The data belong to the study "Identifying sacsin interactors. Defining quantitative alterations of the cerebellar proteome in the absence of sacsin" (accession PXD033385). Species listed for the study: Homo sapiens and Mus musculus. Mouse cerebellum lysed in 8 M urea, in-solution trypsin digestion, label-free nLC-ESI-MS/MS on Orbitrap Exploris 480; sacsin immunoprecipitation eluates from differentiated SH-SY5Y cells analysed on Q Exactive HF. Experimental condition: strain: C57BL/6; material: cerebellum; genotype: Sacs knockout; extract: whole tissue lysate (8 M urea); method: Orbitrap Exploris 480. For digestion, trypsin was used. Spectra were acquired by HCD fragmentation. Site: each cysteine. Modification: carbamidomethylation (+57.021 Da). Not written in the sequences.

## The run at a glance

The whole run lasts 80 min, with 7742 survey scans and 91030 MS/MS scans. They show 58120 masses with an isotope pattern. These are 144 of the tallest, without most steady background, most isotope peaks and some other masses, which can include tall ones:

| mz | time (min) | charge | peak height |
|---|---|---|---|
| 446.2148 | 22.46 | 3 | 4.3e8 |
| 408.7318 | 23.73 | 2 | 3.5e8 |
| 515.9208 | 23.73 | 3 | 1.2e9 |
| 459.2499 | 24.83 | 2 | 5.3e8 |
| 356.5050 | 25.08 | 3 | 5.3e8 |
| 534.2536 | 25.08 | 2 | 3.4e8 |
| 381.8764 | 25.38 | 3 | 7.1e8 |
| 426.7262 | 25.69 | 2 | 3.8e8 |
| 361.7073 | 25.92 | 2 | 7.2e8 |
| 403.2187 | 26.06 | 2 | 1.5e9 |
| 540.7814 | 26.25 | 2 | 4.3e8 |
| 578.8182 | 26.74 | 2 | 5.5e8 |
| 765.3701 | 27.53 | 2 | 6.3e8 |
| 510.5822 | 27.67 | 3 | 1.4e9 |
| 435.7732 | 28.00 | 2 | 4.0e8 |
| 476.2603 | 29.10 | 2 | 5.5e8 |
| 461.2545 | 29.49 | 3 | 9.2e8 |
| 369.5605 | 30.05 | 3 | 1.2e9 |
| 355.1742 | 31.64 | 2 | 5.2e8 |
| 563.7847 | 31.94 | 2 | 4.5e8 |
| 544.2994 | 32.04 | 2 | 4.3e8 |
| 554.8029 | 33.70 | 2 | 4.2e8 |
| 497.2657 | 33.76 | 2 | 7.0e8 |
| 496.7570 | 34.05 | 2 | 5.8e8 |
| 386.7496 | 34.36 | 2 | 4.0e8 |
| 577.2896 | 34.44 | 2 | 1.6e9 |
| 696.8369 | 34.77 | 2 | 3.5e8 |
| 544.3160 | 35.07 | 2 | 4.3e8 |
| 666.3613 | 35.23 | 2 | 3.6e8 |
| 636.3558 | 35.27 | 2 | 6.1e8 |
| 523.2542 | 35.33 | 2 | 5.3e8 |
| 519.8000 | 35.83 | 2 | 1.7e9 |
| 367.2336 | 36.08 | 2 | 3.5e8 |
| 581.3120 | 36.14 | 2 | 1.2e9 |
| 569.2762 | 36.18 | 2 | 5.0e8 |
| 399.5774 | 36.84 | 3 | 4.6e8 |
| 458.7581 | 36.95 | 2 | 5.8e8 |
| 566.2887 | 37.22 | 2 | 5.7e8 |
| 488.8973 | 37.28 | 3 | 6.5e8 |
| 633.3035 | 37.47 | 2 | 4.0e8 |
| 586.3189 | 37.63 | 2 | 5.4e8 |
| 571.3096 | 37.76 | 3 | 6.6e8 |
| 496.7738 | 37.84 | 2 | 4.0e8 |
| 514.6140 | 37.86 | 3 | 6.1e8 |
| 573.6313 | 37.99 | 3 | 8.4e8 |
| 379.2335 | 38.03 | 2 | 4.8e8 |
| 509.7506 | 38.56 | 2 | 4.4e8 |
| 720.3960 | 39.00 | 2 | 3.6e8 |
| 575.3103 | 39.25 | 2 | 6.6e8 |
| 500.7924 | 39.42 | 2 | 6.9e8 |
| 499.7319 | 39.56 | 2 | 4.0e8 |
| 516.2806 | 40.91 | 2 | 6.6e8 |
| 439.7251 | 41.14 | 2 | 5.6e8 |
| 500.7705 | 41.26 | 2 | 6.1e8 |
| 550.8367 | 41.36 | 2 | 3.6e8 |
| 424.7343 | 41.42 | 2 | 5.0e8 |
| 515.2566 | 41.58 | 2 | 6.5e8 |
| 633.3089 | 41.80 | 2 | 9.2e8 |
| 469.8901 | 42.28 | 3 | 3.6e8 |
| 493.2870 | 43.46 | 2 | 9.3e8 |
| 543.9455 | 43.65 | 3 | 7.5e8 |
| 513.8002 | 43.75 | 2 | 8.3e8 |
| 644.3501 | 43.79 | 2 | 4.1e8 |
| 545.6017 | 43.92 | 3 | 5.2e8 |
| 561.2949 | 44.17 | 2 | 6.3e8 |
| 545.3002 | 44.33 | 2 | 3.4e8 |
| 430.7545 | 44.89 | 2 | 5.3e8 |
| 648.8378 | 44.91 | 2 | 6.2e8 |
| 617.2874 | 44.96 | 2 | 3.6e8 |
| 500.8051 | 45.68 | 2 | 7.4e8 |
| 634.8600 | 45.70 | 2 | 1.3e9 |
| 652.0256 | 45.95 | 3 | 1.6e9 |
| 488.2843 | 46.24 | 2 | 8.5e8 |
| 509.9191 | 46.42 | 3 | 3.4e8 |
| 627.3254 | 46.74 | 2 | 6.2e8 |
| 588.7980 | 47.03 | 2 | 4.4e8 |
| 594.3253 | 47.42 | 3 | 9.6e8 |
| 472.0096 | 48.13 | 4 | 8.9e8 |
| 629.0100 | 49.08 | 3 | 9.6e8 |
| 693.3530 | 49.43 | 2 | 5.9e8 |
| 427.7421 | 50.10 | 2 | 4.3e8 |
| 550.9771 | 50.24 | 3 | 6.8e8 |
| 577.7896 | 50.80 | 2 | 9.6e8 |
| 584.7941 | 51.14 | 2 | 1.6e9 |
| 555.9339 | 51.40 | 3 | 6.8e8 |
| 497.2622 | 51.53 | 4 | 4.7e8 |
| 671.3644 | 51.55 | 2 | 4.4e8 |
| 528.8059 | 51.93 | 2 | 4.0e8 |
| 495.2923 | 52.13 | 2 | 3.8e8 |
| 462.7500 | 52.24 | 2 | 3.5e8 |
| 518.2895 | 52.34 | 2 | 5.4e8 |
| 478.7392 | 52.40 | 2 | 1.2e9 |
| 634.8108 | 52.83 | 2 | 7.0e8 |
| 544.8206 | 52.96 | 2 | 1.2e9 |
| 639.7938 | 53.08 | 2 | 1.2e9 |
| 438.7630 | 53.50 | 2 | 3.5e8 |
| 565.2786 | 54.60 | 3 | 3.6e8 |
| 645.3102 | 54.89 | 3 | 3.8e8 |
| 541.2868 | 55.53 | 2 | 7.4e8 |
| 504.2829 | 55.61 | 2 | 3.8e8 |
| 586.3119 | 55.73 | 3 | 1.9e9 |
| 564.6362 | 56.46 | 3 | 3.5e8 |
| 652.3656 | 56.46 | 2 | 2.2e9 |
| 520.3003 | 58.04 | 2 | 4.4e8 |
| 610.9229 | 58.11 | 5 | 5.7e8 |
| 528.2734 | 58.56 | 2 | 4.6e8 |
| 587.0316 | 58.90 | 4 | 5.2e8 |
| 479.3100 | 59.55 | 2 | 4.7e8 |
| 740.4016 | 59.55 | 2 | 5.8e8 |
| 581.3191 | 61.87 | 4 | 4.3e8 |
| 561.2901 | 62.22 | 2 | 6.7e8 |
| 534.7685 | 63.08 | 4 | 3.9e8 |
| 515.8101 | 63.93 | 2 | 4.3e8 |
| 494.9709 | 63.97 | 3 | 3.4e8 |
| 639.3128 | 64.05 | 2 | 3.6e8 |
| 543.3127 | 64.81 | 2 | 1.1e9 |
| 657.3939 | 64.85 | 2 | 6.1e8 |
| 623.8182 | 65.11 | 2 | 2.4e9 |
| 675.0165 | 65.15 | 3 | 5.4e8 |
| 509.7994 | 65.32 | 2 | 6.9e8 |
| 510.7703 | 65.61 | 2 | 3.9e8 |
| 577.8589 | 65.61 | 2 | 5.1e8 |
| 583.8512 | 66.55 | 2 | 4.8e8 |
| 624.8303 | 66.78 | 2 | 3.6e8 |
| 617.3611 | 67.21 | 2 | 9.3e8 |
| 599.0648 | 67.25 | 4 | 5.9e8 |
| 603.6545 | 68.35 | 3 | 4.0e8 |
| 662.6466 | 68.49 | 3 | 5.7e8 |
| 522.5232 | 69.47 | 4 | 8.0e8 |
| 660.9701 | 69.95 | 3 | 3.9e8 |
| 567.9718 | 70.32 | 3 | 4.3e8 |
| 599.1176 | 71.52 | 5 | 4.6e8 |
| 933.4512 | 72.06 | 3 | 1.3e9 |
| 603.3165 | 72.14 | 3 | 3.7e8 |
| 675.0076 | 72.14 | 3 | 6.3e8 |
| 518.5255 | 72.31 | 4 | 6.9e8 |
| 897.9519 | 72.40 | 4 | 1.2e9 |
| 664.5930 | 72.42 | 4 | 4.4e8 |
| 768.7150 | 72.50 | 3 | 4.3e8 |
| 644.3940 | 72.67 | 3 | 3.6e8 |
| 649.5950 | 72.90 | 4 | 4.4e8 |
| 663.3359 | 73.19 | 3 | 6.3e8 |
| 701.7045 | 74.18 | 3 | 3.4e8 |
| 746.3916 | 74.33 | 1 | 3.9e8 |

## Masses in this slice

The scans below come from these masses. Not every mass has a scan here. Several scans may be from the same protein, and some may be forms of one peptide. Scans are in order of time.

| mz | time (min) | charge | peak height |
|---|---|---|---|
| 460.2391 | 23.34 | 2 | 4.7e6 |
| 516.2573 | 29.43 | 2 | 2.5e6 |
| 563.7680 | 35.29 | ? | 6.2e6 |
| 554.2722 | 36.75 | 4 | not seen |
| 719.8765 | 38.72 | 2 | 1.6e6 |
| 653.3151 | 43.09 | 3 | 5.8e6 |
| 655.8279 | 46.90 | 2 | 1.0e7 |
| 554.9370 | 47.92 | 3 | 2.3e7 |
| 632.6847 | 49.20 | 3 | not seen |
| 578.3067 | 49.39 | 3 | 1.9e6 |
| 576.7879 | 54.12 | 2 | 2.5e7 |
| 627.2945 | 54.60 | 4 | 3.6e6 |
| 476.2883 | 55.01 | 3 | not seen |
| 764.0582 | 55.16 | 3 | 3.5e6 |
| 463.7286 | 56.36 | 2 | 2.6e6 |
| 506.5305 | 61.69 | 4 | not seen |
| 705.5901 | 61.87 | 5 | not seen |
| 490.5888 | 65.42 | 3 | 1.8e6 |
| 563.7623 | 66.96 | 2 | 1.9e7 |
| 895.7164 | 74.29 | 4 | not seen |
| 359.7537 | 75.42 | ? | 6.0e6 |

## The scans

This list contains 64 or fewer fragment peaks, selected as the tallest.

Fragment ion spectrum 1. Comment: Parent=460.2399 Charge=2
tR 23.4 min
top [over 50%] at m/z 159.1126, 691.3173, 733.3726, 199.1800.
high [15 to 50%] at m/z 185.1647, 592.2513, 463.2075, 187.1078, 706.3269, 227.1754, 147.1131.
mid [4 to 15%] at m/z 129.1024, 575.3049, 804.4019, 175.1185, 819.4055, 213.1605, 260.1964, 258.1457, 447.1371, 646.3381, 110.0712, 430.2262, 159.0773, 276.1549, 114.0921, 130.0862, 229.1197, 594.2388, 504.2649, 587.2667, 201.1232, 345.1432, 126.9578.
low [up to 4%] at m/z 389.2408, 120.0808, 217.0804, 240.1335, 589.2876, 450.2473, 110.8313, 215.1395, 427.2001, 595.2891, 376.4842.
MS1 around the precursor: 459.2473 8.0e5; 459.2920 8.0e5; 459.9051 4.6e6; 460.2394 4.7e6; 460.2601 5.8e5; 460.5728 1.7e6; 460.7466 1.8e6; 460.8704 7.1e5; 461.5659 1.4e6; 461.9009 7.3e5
Sequence: SVSAADLEK
Certainty: 0.99
Next best: none found
Source protein: Katanin p60 ATPase-containing subunit A-like 1 (Katnal1, Q8K0T4)
Matched peaks:
m/z 159.1126: a2
m/z 733.3726: y7
m/z 187.1078: b2
m/z 147.1131: y1
m/z 129.1024: y1-18
m/z 575.3049: y5
m/z 258.1457: y2-18
m/z 646.3381: y6
m/z 276.1549: y2
m/z 130.0862: y1-17
m/z 504.2649: y4
m/z 345.1432: internal SAAD
m/z 389.2408: y3

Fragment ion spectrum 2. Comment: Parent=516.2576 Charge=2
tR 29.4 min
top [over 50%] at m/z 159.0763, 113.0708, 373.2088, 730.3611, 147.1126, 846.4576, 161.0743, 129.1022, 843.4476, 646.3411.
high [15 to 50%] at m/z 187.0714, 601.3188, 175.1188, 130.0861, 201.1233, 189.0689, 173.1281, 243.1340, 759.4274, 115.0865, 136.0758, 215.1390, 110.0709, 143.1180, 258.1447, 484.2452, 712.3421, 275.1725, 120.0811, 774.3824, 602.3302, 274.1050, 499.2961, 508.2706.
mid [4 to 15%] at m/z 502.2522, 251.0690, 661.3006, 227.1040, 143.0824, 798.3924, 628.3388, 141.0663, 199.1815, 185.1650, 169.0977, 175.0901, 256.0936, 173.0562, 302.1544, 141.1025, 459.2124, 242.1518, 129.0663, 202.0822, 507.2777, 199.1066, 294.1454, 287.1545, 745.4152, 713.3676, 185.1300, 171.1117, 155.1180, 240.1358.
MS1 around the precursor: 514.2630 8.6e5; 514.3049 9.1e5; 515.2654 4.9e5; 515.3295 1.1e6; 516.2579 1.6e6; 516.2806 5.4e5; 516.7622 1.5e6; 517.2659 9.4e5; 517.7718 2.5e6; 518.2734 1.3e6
Sequence: GMIEVEPEK
Certainty: 0.99
Next best: none found
Source protein: Serine/threonine-protein kinase BRSK1 (Brsk1, Q5RJI5)
Matched peaks:
m/z 373.2088: y3
m/z 730.3611: y6
m/z 147.1126: y1
m/z 161.0743: a2
m/z 129.1022: y1-18
m/z 843.4476: y7
m/z 601.3188: y5
m/z 130.0861: y1-17
m/z 189.0689: b2
m/z 258.1447: y2-18
m/z 484.2452: y4-18
m/z 502.2522: y4
m/z 302.1544: b3

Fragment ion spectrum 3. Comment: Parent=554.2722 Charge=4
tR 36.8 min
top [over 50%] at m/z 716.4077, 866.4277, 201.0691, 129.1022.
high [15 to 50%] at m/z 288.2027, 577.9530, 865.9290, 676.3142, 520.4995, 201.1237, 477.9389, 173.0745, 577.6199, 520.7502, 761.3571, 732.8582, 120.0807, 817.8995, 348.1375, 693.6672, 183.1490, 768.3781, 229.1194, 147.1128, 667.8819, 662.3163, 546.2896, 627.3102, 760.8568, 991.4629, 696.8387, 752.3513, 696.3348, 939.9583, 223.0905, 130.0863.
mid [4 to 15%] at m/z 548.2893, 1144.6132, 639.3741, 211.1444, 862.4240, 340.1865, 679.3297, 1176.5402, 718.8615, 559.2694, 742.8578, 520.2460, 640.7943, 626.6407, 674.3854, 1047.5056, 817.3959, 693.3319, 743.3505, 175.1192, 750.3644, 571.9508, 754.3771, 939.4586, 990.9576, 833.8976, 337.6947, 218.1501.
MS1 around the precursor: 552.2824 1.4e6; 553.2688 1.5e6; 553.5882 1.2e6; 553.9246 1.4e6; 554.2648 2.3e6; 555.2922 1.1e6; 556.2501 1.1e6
Sequence: STERETRQEYALAMIQCK
Certainty: 0.90
Next best: none found
Source protein: V-type proton ATPase subunit H (Atp6v1h, Q8BVE3)
Matched peaks:
m/z 129.1022: y1-18
m/z 676.3142: b11^2
m/z 732.8582: b12^2
m/z 768.3781: b13^2
m/z 147.1128: y1
m/z 939.9583: y15-18^2
m/z 130.0863: y1-17
m/z 548.2893: y4
m/z 862.4240: y14-17^2
m/z 679.3297: y5
m/z 559.2694: b9^2
m/z 640.7943: b10^2
m/z 750.3644: y6
m/z 833.8976: b14^2

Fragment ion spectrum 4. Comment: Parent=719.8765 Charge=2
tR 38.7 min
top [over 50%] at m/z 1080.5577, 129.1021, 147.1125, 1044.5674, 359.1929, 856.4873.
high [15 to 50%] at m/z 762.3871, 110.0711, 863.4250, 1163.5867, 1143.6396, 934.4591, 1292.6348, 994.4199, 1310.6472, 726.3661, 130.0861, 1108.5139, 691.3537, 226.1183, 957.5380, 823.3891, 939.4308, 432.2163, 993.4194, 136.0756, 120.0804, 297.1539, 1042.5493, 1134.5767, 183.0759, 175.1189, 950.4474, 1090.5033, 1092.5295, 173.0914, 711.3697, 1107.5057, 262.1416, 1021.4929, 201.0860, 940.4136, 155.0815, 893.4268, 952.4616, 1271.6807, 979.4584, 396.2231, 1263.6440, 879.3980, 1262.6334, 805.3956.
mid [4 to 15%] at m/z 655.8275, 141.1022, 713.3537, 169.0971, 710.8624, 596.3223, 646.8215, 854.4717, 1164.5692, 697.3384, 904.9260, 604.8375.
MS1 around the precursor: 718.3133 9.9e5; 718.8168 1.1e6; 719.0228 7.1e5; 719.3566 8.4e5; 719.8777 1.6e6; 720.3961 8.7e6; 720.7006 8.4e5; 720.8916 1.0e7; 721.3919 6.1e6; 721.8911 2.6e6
Sequence: KFAIYRWDPDK
Certainty: 0.99
Next best: none found
Source protein: Succinate dehydrogenase [ubiquinone] iron-sulfur subunit, mitochondrial (Sdhb, Q9CQA3)
Matched peaks:
m/z 1080.5577: b8
m/z 129.1021: y1-18
m/z 147.1125: y1
m/z 359.1929: y3
m/z 1163.5867: y9
m/z 1292.6348: b10
m/z 1310.6472: y10
m/z 130.0861: y1-17
m/z 136.0756: imm Y
m/z 120.0804: imm F
m/z 711.3697: p-18^2 13C
m/z 262.1416: y2
m/z 979.4584: y7
m/z 655.8275: y10^2
m/z 710.8624: p-18^2
m/z 646.8215: b10^2
Probable co-eluting peptide: APQVSTPTLVEAAR (2+), giving b2 169.0971, y1 175.1189, b3 297.1539, b4 396.2231, y8 856.4873, y9 957.5380, y10 1044.5674, y11 1143.6396

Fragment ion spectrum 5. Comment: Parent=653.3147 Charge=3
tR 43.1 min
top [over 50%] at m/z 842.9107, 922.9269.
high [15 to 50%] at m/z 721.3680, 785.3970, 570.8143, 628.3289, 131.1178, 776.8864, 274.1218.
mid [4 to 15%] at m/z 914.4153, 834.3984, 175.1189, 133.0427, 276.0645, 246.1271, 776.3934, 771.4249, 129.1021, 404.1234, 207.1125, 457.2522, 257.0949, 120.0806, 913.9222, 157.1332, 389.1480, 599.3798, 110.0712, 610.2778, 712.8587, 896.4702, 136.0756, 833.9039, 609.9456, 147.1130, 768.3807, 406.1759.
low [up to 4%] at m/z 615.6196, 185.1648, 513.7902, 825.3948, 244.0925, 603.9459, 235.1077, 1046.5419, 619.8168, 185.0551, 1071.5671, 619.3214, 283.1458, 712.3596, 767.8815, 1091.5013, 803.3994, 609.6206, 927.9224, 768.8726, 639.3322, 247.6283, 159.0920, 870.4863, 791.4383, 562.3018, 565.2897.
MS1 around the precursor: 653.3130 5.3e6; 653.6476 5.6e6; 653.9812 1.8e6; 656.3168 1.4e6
Sequence: ICDQWDNLGSLTHSRR
Certainty: 0.99
Next best: none found
Source protein: Alpha-actinin-4 (Actn4, P57780)
Matched peaks:
m/z 842.9107: y14^2
m/z 922.9269: y15^2
m/z 721.3680: y12^2
m/z 785.3970: y13^2
m/z 570.8143: y10^2
m/z 628.3289: y11^2
m/z 776.8864: y13-17^2
m/z 274.1218: b2
m/z 914.4153: y15-17^2
m/z 834.3984: y14-17^2
m/z 175.1189: y1
m/z 133.0427: imm C(cam)
m/z 276.0645: internal CD
m/z 246.1271: a2
m/z 776.3934: y13-18^2
m/z 404.1234: internal CDQ
m/z 457.2522: y8^2
m/z 913.9222: y15-18^2
m/z 389.1480: b3
m/z 110.0712: imm H
m/z 712.8587: y12-17^2
m/z 896.4702: y8-17
m/z 833.9039: y14-18^2
m/z 615.6196: y15^3
m/z 513.7902: y9^2
m/z 244.0925: internal DQ
m/z 619.8168: y11-17^2
m/z 619.3214: y11-18^2
m/z 712.3596: y12-18^2
m/z 639.3322: y5-17
m/z 159.0920: imm W
m/z 562.3018: y10-17^2

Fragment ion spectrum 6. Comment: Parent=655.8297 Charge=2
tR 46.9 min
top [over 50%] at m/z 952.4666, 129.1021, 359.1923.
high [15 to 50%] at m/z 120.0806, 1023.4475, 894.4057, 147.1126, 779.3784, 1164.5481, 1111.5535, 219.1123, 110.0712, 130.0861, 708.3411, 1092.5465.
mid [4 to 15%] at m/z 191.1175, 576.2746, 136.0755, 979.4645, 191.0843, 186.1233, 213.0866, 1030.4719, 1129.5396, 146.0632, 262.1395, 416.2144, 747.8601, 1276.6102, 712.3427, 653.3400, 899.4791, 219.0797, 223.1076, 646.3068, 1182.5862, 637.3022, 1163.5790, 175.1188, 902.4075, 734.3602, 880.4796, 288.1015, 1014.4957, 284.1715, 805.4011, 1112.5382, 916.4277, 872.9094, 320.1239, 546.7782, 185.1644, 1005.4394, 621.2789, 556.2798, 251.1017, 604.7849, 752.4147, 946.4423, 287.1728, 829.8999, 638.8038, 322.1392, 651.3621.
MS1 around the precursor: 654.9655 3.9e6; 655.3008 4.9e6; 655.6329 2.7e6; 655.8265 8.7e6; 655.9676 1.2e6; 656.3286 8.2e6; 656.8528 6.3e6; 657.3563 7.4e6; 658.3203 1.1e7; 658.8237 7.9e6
Compared with scan 4, this peptide measures about 128.09 Da lighter. Recurring here: scan 4's y1, y2, y3, y7 and y9. Shifted by that mass: that scan's b8 to 952.4666 (b7 here), b10 to 1164.5481 (b9 here).
Sequence: FAIYRWDPDK
Certainty: 0.99
Next best: none found
Source protein: Succinate dehydrogenase [ubiquinone] iron-sulfur subunit, mitochondrial (Sdhb, Q9CQA3)
Matched peaks:
m/z 952.4666: b7
m/z 129.1021: y1-18
m/z 359.1923: y3
m/z 120.0806: imm F
m/z 147.1126: y1
m/z 1164.5481: b9
m/z 219.1123: b2
m/z 130.0861: y1-17
m/z 1092.5465: y8
m/z 191.1175: a2
m/z 136.0755: imm Y
m/z 979.4645: y7
m/z 213.0866: internal DP
m/z 262.1395: y2
m/z 1163.5790: y9
m/z 546.7782: y8^2
m/z 621.2789: internal YRWD
m/z 322.1392: y5-17^2
m/z 651.3621: b5
Probable co-eluting peptide: KAPDFVFYAPR (2+), giving y1 175.1188, y5 653.3400, y7 899.4791, y9 1111.5535, y10 1182.5862

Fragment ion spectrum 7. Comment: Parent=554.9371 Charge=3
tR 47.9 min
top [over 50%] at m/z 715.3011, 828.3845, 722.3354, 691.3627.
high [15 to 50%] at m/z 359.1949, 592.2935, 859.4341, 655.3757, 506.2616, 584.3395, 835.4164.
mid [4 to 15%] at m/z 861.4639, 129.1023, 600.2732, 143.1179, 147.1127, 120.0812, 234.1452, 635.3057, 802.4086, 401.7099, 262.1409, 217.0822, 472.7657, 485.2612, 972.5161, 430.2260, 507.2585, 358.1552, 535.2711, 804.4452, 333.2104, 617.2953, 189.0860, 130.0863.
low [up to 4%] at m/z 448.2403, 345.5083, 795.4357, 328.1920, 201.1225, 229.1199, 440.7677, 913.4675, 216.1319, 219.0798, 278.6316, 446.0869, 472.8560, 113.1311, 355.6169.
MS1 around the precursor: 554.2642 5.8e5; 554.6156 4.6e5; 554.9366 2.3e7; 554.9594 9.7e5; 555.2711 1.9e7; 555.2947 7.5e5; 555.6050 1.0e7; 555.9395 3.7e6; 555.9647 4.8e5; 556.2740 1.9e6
Sequence: DRVNDDLISEFPDK
Certainty: 0.99
Next best: none found
Source protein: Disks large homolog 1 (Dlg1, Q811D0)
Matched peaks:
m/z 715.3011: b6
m/z 828.3845: b7
m/z 722.3354: y6
m/z 359.1949: y3
m/z 506.2616: y4
m/z 835.4164: y7
m/z 129.1023: y1-18
m/z 600.2732: b5
m/z 147.1127: y1
m/z 120.0812: imm F
m/z 635.3057: y5
m/z 262.1409: y2
m/z 217.0822: internal SE
m/z 358.1552: b6^2
m/z 617.2953: y5-18
m/z 189.0860: internal SE-28
m/z 130.0863: y1-17
m/z 201.1225: internal IS
m/z 229.1199: internal DL

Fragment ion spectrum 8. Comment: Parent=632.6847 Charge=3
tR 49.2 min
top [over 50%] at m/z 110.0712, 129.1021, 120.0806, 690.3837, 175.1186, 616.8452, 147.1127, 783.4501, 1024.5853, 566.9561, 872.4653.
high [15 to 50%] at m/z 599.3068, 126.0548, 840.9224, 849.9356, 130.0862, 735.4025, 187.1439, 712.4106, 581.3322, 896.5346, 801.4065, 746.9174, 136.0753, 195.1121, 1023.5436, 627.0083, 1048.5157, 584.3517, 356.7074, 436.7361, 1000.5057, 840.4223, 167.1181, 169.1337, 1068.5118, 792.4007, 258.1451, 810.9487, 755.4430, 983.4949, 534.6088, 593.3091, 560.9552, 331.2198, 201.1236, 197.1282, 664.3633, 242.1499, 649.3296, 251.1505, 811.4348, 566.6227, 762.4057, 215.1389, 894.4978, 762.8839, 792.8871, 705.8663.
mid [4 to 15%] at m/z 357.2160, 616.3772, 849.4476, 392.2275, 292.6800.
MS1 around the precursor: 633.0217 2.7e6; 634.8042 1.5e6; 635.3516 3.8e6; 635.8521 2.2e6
Sequence: RISINQALQHAFIQEK
Certainty: 0.99
Next best: none found
Source protein: Serine/threonine-protein kinase PRP4 homolog (Prp4k, Q61136)
Matched peaks:
m/z 110.0712: imm H
m/z 129.1021: y1-18
m/z 120.0806: imm F
m/z 690.3837: b12^2
m/z 616.8452: b11^2
m/z 147.1127: y1
m/z 783.4501: b7
m/z 1024.5853: b9
m/z 872.4653: y7
m/z 130.0862: y1-17
m/z 735.4025: y6
m/z 712.4106: b6
m/z 581.3322: b10^2
m/z 896.5346: b8
m/z 746.9174: b13^2
m/z 627.0083: p-17^3
m/z 584.3517: b5
m/z 356.7074: b6^2
m/z 436.7361: y7^2
m/z 1000.5057: y8
m/z 258.1451: y2-18
m/z 810.9487: b14^2
m/z 983.4949: y8-17
m/z 201.1236: internal IS
m/z 664.3633: y5
m/z 242.1499: internal LQ
m/z 392.2275: b7^2
m/z 292.6800: b5^2

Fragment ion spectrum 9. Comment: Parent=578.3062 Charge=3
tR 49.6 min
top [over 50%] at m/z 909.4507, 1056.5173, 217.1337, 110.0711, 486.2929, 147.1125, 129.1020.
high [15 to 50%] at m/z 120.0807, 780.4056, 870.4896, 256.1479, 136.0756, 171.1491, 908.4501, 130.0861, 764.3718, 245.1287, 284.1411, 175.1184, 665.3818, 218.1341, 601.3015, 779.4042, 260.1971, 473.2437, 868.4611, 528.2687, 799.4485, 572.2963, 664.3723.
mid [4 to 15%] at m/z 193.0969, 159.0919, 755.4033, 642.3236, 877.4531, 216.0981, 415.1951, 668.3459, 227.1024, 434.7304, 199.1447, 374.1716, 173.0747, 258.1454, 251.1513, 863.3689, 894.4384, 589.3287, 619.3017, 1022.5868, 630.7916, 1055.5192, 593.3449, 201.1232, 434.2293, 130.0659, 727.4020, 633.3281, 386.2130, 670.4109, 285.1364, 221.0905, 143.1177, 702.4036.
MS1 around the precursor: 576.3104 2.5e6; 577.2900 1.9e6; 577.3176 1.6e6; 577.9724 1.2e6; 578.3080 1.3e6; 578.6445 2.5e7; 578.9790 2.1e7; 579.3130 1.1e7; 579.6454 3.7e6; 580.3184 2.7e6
Sequence: TNQAILSQLYQSPNR
Certainty: 0.95
Next best: none found
Source protein: ELAV-like protein 2 (Elavl2, Q60899)
Matched peaks:
m/z 136.0756: imm Y
m/z 764.3718: y6
m/z 175.1184: y1
m/z 601.3015: y5
m/z 473.2437: y4
m/z 528.2687: b5
m/z 572.2963: p-18^3
m/z 877.4531: y7
m/z 216.0981: b2
m/z 415.1951: b4
m/z 374.1716: y6-17^2
m/z 386.2130: y3

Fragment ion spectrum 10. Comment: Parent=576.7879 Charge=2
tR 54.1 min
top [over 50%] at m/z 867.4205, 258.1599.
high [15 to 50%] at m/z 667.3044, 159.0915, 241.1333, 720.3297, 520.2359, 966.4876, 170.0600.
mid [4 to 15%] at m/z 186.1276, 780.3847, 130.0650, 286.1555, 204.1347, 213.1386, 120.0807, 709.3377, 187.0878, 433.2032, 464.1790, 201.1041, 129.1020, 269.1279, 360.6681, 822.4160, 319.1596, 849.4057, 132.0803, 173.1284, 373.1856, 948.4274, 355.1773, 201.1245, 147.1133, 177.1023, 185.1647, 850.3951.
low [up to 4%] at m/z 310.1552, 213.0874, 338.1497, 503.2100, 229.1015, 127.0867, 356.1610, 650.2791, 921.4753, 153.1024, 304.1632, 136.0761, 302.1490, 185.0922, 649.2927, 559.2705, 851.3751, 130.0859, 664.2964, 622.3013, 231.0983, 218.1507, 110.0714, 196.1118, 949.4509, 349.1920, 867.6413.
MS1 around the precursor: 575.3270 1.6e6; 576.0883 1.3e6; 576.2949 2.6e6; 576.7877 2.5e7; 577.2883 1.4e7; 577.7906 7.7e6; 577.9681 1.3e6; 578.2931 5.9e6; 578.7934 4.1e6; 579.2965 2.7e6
Sequence: WVSIFSNDGK
Certainty: 0.99
Next best: none found
Source protein: Tripartite motif-containing protein 2 (Trim2, Q9ESN6)
Matched peaks:
m/z 867.4205: y8
m/z 258.1599: a2
m/z 667.3044: y6
m/z 159.0915: imm W
m/z 520.2359: y5
m/z 966.4876: y9
m/z 780.3847: y7
m/z 286.1555: b2
m/z 204.1347: y2
m/z 120.0807: imm F
m/z 433.2032: y4
m/z 464.1790: internal FSND
m/z 129.1020: y1-18
m/z 319.1596: y3
m/z 849.4057: y8-18
m/z 173.1284: internal SI-28
m/z 373.1856: b3
m/z 355.1773: b3-18
m/z 201.1245: internal SI
m/z 147.1133: y1
m/z 850.3951: y8-17
m/z 503.2100: y5-17
m/z 650.2791: y6-17
m/z 649.2927: y6-18
m/z 130.0859: y1-17
m/z 949.4509: b8

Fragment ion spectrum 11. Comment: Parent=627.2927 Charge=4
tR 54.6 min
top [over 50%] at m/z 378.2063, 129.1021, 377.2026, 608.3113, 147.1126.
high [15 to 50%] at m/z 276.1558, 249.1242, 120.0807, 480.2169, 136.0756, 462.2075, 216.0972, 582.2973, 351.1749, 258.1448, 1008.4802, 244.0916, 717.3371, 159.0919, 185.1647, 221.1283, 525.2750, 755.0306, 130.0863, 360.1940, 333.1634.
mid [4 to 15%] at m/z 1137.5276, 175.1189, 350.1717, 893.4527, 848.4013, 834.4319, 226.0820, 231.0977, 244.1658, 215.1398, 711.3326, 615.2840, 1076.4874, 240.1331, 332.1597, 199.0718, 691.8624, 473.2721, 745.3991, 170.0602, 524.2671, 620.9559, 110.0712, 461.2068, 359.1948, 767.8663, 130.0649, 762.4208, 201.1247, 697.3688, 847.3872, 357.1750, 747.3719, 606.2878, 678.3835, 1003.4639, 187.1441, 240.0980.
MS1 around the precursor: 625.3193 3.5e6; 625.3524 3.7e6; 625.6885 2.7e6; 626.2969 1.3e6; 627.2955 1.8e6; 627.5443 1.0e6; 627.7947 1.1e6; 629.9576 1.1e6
Sequence: NEIQNRLEEDQEDMNELMKK
Certainty: 0.90
Next best: none found
Source protein: Unconventional myosin-XVIIIa (Myo18a, Q9JMH9)
Matched peaks:
m/z 129.1021: y1-18
m/z 147.1126: y1
m/z 216.0972: a2
m/z 1008.4802: y8
m/z 244.0916: b2
m/z 717.3371: y17^3
m/z 755.0306: y18^3
m/z 130.0863: y1-17
m/z 1137.5276: y9
m/z 893.4527: y7
m/z 226.0820: b2-18
m/z 745.3991: y6-17
m/z 762.4208: y6
m/z 357.1750: b3

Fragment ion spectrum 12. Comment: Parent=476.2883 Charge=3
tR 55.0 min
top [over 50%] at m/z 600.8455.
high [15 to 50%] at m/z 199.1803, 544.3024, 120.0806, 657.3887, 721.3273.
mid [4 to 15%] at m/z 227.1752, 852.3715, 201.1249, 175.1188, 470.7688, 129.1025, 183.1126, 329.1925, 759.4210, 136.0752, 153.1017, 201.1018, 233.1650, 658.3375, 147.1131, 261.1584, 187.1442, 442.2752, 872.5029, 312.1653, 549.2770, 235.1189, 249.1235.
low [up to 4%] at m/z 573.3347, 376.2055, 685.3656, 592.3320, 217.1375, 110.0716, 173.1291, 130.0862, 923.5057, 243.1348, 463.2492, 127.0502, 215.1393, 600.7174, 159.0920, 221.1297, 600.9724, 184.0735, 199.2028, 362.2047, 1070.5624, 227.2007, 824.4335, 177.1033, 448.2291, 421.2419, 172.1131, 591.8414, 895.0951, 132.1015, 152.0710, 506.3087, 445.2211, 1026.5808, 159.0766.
Sequence: LLLFVRNELPGR
Certainty: 0.99
Next best: none found
Source protein: Astrotactin-2 (Astn2, Q80Z10)
Matched peaks:
m/z 600.8455: y10^2
m/z 199.1803: a2
m/z 544.3024: y9^2
m/z 120.0806: imm F
m/z 657.3887: y11^2
m/z 227.1752: b2
m/z 175.1188: y1
m/z 470.7688: y8^2
m/z 329.1925: y3
m/z 233.1650: internal LF-28
m/z 261.1584: internal LF
m/z 442.2752: y4
m/z 312.1653: y3-17
m/z 685.3656: y6
m/z 592.3320: y10-17^2
m/z 923.5057: y8-17
m/z 243.1348: internal EL
m/z 215.1393: internal EL-28
m/z 1070.5624: y9-17
m/z 824.4335: y7-17
m/z 591.8414: y10-18^2

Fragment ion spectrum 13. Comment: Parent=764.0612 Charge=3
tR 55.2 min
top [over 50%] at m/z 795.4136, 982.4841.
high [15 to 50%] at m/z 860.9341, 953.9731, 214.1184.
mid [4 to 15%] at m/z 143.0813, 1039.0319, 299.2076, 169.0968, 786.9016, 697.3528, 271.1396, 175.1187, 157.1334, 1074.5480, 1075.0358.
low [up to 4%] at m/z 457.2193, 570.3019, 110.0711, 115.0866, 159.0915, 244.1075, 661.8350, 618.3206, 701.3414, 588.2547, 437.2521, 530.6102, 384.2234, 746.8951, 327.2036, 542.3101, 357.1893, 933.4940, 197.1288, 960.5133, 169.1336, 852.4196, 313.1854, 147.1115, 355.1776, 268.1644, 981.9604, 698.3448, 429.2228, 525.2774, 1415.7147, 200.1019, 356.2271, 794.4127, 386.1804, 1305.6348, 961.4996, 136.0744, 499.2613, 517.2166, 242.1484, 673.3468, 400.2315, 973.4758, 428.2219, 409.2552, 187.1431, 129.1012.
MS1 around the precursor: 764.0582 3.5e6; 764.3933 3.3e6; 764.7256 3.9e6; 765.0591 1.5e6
Sequence: AAAIGWMPVASGPMPAPPRQER
Certainty: 0.90
Next best: none found
Source protein: A-type voltage-gated potassium channel KCND2 (Kcnd2, Q9Z0V2)
Matched peaks:
m/z 795.4136: y15^2
m/z 982.4841: y18^2
m/z 860.9341: y16^2
m/z 953.9731: y17^2
m/z 214.1184: b3
m/z 143.0813: b2
m/z 1039.0319: y19^2
m/z 299.2076: a4
m/z 169.0968: internal PA
m/z 786.9016: y15-17^2
m/z 697.3528: y13^2
m/z 175.1187: y1
m/z 1074.5480: y20^2
m/z 570.3019: b6
m/z 115.0866: a2
m/z 159.0915: imm W
m/z 244.1075: internal GW
m/z 661.8350: y12^2
m/z 618.3206: y11^2
m/z 701.3414: b7
m/z 384.2234: b5
m/z 327.2036: b4
m/z 542.3101: a6
m/z 357.1893: internal IGW
m/z 933.4940: y8-17
m/z 197.1288: internal PV
m/z 169.1336: internal PV-28
m/z 852.4196: y16-17^2
m/z 313.1854: internal AAIG
m/z 268.1644: internal PVA
m/z 356.2271: a5
m/z 1305.6348: y12-17
m/z 242.1484: internal AIG
m/z 673.3468: a7
m/z 973.4758: y18-18^2

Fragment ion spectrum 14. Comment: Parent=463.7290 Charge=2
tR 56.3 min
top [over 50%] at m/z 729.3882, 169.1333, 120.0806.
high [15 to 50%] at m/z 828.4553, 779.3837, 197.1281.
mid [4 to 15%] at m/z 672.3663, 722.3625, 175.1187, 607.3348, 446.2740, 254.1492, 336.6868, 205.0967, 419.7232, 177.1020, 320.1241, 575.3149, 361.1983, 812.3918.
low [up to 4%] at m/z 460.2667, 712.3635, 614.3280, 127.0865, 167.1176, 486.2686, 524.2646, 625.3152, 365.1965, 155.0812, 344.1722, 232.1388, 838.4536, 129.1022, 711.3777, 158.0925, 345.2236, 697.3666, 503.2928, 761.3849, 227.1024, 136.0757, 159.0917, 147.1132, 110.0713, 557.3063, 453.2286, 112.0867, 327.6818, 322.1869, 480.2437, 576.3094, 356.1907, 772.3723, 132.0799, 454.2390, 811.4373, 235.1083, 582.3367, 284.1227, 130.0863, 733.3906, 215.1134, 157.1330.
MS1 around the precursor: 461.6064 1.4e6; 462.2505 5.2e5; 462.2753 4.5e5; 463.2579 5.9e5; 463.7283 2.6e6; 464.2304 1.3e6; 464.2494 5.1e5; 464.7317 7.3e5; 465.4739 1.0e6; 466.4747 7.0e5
Sequence: FGDFVWR
Certainty: 0.99
Next best: none found
Source protein: Astrotactin-2 (Astn2, Q80Z10)
Matched peaks:
m/z 120.0806: imm F
m/z 779.3837: y6
m/z 722.3625: y5
m/z 175.1187: y1
m/z 607.3348: y4
m/z 205.0967: b2
m/z 177.1020: a2
m/z 320.1241: b3
m/z 361.1983: y2
m/z 460.2667: y3
m/z 344.1722: y2-17
m/z 158.0925: y1-17
m/z 159.0917: imm W
m/z 112.0867: imm R-17
Probable co-eluting peptide: RISEQFTAMFR (3+), giving y2 322.1869, y3 453.2286, b4 486.2686, y4 524.2646, b5 614.3280, y5 625.3152

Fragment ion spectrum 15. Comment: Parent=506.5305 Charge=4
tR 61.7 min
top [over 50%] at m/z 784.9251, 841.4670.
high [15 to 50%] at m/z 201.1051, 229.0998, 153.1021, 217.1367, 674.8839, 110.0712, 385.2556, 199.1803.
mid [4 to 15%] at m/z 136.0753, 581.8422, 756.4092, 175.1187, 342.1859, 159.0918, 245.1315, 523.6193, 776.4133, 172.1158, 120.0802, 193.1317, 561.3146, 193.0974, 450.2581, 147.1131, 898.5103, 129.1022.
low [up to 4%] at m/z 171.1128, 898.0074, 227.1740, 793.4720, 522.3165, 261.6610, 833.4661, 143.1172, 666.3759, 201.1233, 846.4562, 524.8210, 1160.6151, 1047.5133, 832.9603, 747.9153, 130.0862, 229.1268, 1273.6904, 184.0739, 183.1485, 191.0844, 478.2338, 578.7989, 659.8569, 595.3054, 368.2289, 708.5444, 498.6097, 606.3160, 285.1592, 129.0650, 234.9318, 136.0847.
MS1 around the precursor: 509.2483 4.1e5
Sequence: PMILGYWNVRGLTHPIR
Certainty: 0.99
Next best: none found
Source protein: Glutathione S-transferase Mu 1 (Gstm1, P10649)
Matched peaks:
m/z 784.9251: y13^2
m/z 841.4670: y14^2
m/z 201.1051: a2
m/z 229.0998: b2
m/z 217.1367: internal MI-28
m/z 674.8839: y11^2
m/z 110.0712: imm H
m/z 385.2556: y3
m/z 199.1803: internal IL-28
m/z 136.0753: imm Y
m/z 581.8422: y10^2
m/z 756.4092: y12^2
m/z 175.1187: y1
m/z 342.1859: b3
m/z 159.0918: imm W
m/z 245.1315: internal MI
m/z 523.6193: y13^3
m/z 776.4133: y13-17^2
m/z 193.1317: y3^2
m/z 561.3146: y14^3
m/z 450.2581: y11^3
m/z 898.5103: y15^2 13C
m/z 171.1128: internal LG
m/z 898.0074: y15^2
m/z 227.1740: internal IL
m/z 793.4720: y7
m/z 522.3165: y4
m/z 261.6610: y4^2
m/z 833.4661: y14-17^2 13C
m/z 143.1172: internal LG-28
m/z 666.3759: y11-17^2
m/z 524.8210: y9^2
m/z 832.9603: y14-17^2
m/z 368.2289: y3-17

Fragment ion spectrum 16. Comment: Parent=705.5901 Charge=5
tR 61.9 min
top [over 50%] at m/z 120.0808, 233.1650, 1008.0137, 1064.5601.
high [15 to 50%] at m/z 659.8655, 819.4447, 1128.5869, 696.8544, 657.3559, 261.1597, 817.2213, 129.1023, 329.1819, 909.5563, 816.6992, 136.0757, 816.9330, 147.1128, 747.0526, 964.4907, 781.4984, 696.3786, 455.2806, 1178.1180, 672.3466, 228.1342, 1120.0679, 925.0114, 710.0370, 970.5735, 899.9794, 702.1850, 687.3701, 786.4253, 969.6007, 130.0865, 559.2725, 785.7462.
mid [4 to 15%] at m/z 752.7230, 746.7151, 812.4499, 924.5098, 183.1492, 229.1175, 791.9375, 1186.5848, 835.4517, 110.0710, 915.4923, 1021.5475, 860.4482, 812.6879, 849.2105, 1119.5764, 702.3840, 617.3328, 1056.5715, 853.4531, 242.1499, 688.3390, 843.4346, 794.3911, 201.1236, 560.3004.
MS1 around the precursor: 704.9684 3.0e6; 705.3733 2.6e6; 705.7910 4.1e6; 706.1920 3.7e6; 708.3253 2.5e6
Sequence: LFTTVRPLIQVQLSEEQIRNKDEEIQQLR
Certainty: 0.90
Next best: none found
Source protein: Unconventional myosin-XVIIIa (Myo18a, Q9JMH9)
Matched peaks:
m/z 120.0808: imm F
m/z 233.1650: a2
m/z 1008.0137: y16^2
m/z 1064.5601: y17^2
m/z 1128.5869: y18^2
m/z 261.1597: b2
m/z 329.1819: internal QLS
m/z 964.4907: y15^2
m/z 1178.1180: y19^2
m/z 672.3466: y16^3
m/z 228.1342: internal QV
m/z 1120.0679: y18-17^2
m/z 710.0370: y17^3
m/z 899.9794: y14^2
m/z 702.1850: p-17^5
m/z 785.7462: y19^3
m/z 752.7230: y18^3
m/z 835.4517: y13^2
m/z 915.4923: y7
m/z 1119.5764: y18-18^2
m/z 702.3840: p-17^5 13C
m/z 242.1499: internal IQ
m/z 201.1236: internal TV

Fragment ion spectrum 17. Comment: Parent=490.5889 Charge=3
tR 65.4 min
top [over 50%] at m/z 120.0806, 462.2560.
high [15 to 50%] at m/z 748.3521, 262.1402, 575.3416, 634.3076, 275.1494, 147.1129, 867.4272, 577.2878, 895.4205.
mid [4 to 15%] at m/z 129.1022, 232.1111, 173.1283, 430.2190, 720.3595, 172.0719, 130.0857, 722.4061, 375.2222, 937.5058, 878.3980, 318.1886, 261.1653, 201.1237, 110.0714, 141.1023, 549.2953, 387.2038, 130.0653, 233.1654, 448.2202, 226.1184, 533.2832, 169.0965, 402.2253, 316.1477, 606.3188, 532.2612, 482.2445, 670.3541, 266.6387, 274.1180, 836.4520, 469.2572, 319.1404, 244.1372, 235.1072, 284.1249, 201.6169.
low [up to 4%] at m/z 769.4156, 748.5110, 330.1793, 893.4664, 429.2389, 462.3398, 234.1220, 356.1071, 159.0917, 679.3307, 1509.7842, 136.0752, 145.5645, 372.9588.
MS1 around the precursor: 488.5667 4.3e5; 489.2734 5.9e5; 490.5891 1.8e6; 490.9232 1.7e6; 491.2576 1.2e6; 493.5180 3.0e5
Sequence: RSWFGNFISLDK
Certainty: 0.99
Next best: none found
Source protein: Serine/threonine-protein kinase BRSK1 (Brsk1, Q5RJI5)
Matched peaks:
m/z 120.0806: imm F
m/z 462.2560: y4
m/z 748.3521: b6
m/z 262.1402: y2
m/z 575.3416: y5
m/z 634.3076: b5
m/z 147.1129: y1
m/z 867.4272: a7
m/z 577.2878: b4
m/z 895.4205: b7
m/z 129.1022: y1-18
m/z 173.1283: internal IS-28
m/z 430.2190: b3
m/z 720.3595: a6
m/z 172.0719: internal GN
m/z 130.0857: y1-17
m/z 722.4061: y6
m/z 375.2222: y3
m/z 878.3980: b7-17
m/z 201.1237: internal IS
m/z 549.2953: a4
m/z 448.2202: b7^2
m/z 402.2253: a3
m/z 316.1477: internal SLD
m/z 606.3188: a5
m/z 274.1180: internal SW
m/z 836.4520: y7
m/z 319.1404: internal FGN
m/z 244.1372: b2
m/z 893.4664: y8
m/z 159.0917: imm W

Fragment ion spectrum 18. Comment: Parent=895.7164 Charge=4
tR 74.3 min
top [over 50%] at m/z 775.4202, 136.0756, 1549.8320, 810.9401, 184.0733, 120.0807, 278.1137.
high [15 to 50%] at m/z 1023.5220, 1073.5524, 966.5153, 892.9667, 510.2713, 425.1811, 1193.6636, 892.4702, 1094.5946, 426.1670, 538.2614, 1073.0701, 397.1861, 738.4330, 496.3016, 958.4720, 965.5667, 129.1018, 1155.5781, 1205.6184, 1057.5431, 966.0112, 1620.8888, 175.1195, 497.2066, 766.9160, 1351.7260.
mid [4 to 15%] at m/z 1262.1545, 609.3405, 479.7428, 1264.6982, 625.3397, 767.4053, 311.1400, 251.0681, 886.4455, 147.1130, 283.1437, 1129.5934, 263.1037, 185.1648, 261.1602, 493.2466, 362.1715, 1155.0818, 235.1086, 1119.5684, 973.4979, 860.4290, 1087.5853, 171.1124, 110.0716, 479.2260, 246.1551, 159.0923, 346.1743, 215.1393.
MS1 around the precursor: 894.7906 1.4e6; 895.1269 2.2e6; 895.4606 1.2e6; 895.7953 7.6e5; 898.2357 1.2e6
Sequence: LHYYPLNGVLTAEYLLEEFRPDLIDMVLDK
Certainty: 0.60
Next best: none found
Source protein: Insulin-degrading enzyme (Ide, Q9JHR7), if the peptide is right
Matched peaks:
m/z 136.0756: imm Y
m/z 120.0807: imm F
m/z 958.4720: b8
m/z 129.1018: y1-18
m/z 1155.5781: y19^2 13C
m/z 1205.6184: y20^2
m/z 1057.5431: b9
m/z 1262.1545: y21^2
m/z 479.7428: b8^2
m/z 147.1130: y1
m/z 1155.0818: y19^2
m/z 1119.5684: y18^2
m/z 860.4290: y14^2
m/z 110.0716: imm H

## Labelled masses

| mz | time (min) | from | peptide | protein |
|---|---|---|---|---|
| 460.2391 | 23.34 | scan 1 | SVSAADLEK | Katnal1 |
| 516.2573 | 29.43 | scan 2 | GMIEVEPEK | Brsk1 |
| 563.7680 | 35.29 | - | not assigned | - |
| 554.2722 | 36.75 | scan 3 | STERETRQEYALAMIQCK | Atp6v1h |
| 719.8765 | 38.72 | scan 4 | KFAIYRWDPDK | Sdhb |
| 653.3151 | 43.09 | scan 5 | ICDQWDNLGSLTHSRR | Actn4 |
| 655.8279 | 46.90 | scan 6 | FAIYRWDPDK | Sdhb |
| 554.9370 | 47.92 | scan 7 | DRVNDDLISEFPDK | Dlg1 |
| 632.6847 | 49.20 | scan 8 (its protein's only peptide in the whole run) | RISINQALQHAFIQEK | Prp4k (rests on one peptide) |
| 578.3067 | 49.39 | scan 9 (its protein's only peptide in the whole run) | TNQAILSQLYQSPNR | Elavl2 (rests on one peptide) |
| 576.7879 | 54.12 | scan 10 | WVSIFSNDGK | Trim2 |
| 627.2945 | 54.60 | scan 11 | NEIQNRLEEDQEDMNELMKK | Myo18a |
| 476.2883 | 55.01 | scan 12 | LLLFVRNELPGR | Astn2 |
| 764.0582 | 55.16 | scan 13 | AAAIGWMPVASGPMPAPPRQER | Kcnd2 |
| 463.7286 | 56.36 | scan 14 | FGDFVWR | Astn2 |
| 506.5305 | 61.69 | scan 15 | PMILGYWNVRGLTHPIR | Gstm1 |
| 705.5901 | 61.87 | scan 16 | LFTTVRPLIQVQLSEEQIRNKDEEIQQLR | Myo18a |
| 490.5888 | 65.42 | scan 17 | RSWFGNFISLDK | Brsk1 |
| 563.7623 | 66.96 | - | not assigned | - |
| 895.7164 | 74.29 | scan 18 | LHYYPLNGVLTAEYLLEEFRPDLIDMVLDK (uncertain) | Ide, if the peptide is right |
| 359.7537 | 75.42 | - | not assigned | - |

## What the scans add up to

- Scans 2 and 17: 2 peptides of Serine/threonine-protein kinase BRSK1 (Brsk1, Q5RJI5). These scans cover residues 264-272 and 593-604 of its 778 residues.
- Scans 4 and 6: 2 peptides of Succinate dehydrogenase [ubiquinone] iron-sulfur subunit, mitochondrial (Sdhb, Q9CQA3). These scans cover residues 43-53 of its 282 residues.
- Scans 11 and 16: 2 peptides of Unconventional myosin-XVIIIa (Myo18a, Q9JMH9). These scans cover residues 1235-1263 and 1738-1757 of its 2050 residues.
- Scans 12 and 14: 2 peptides of Astrotactin-2 (Astn2, Q80Z10). These scans cover residues 131-142 and 1260-1266 of its 1352 residues.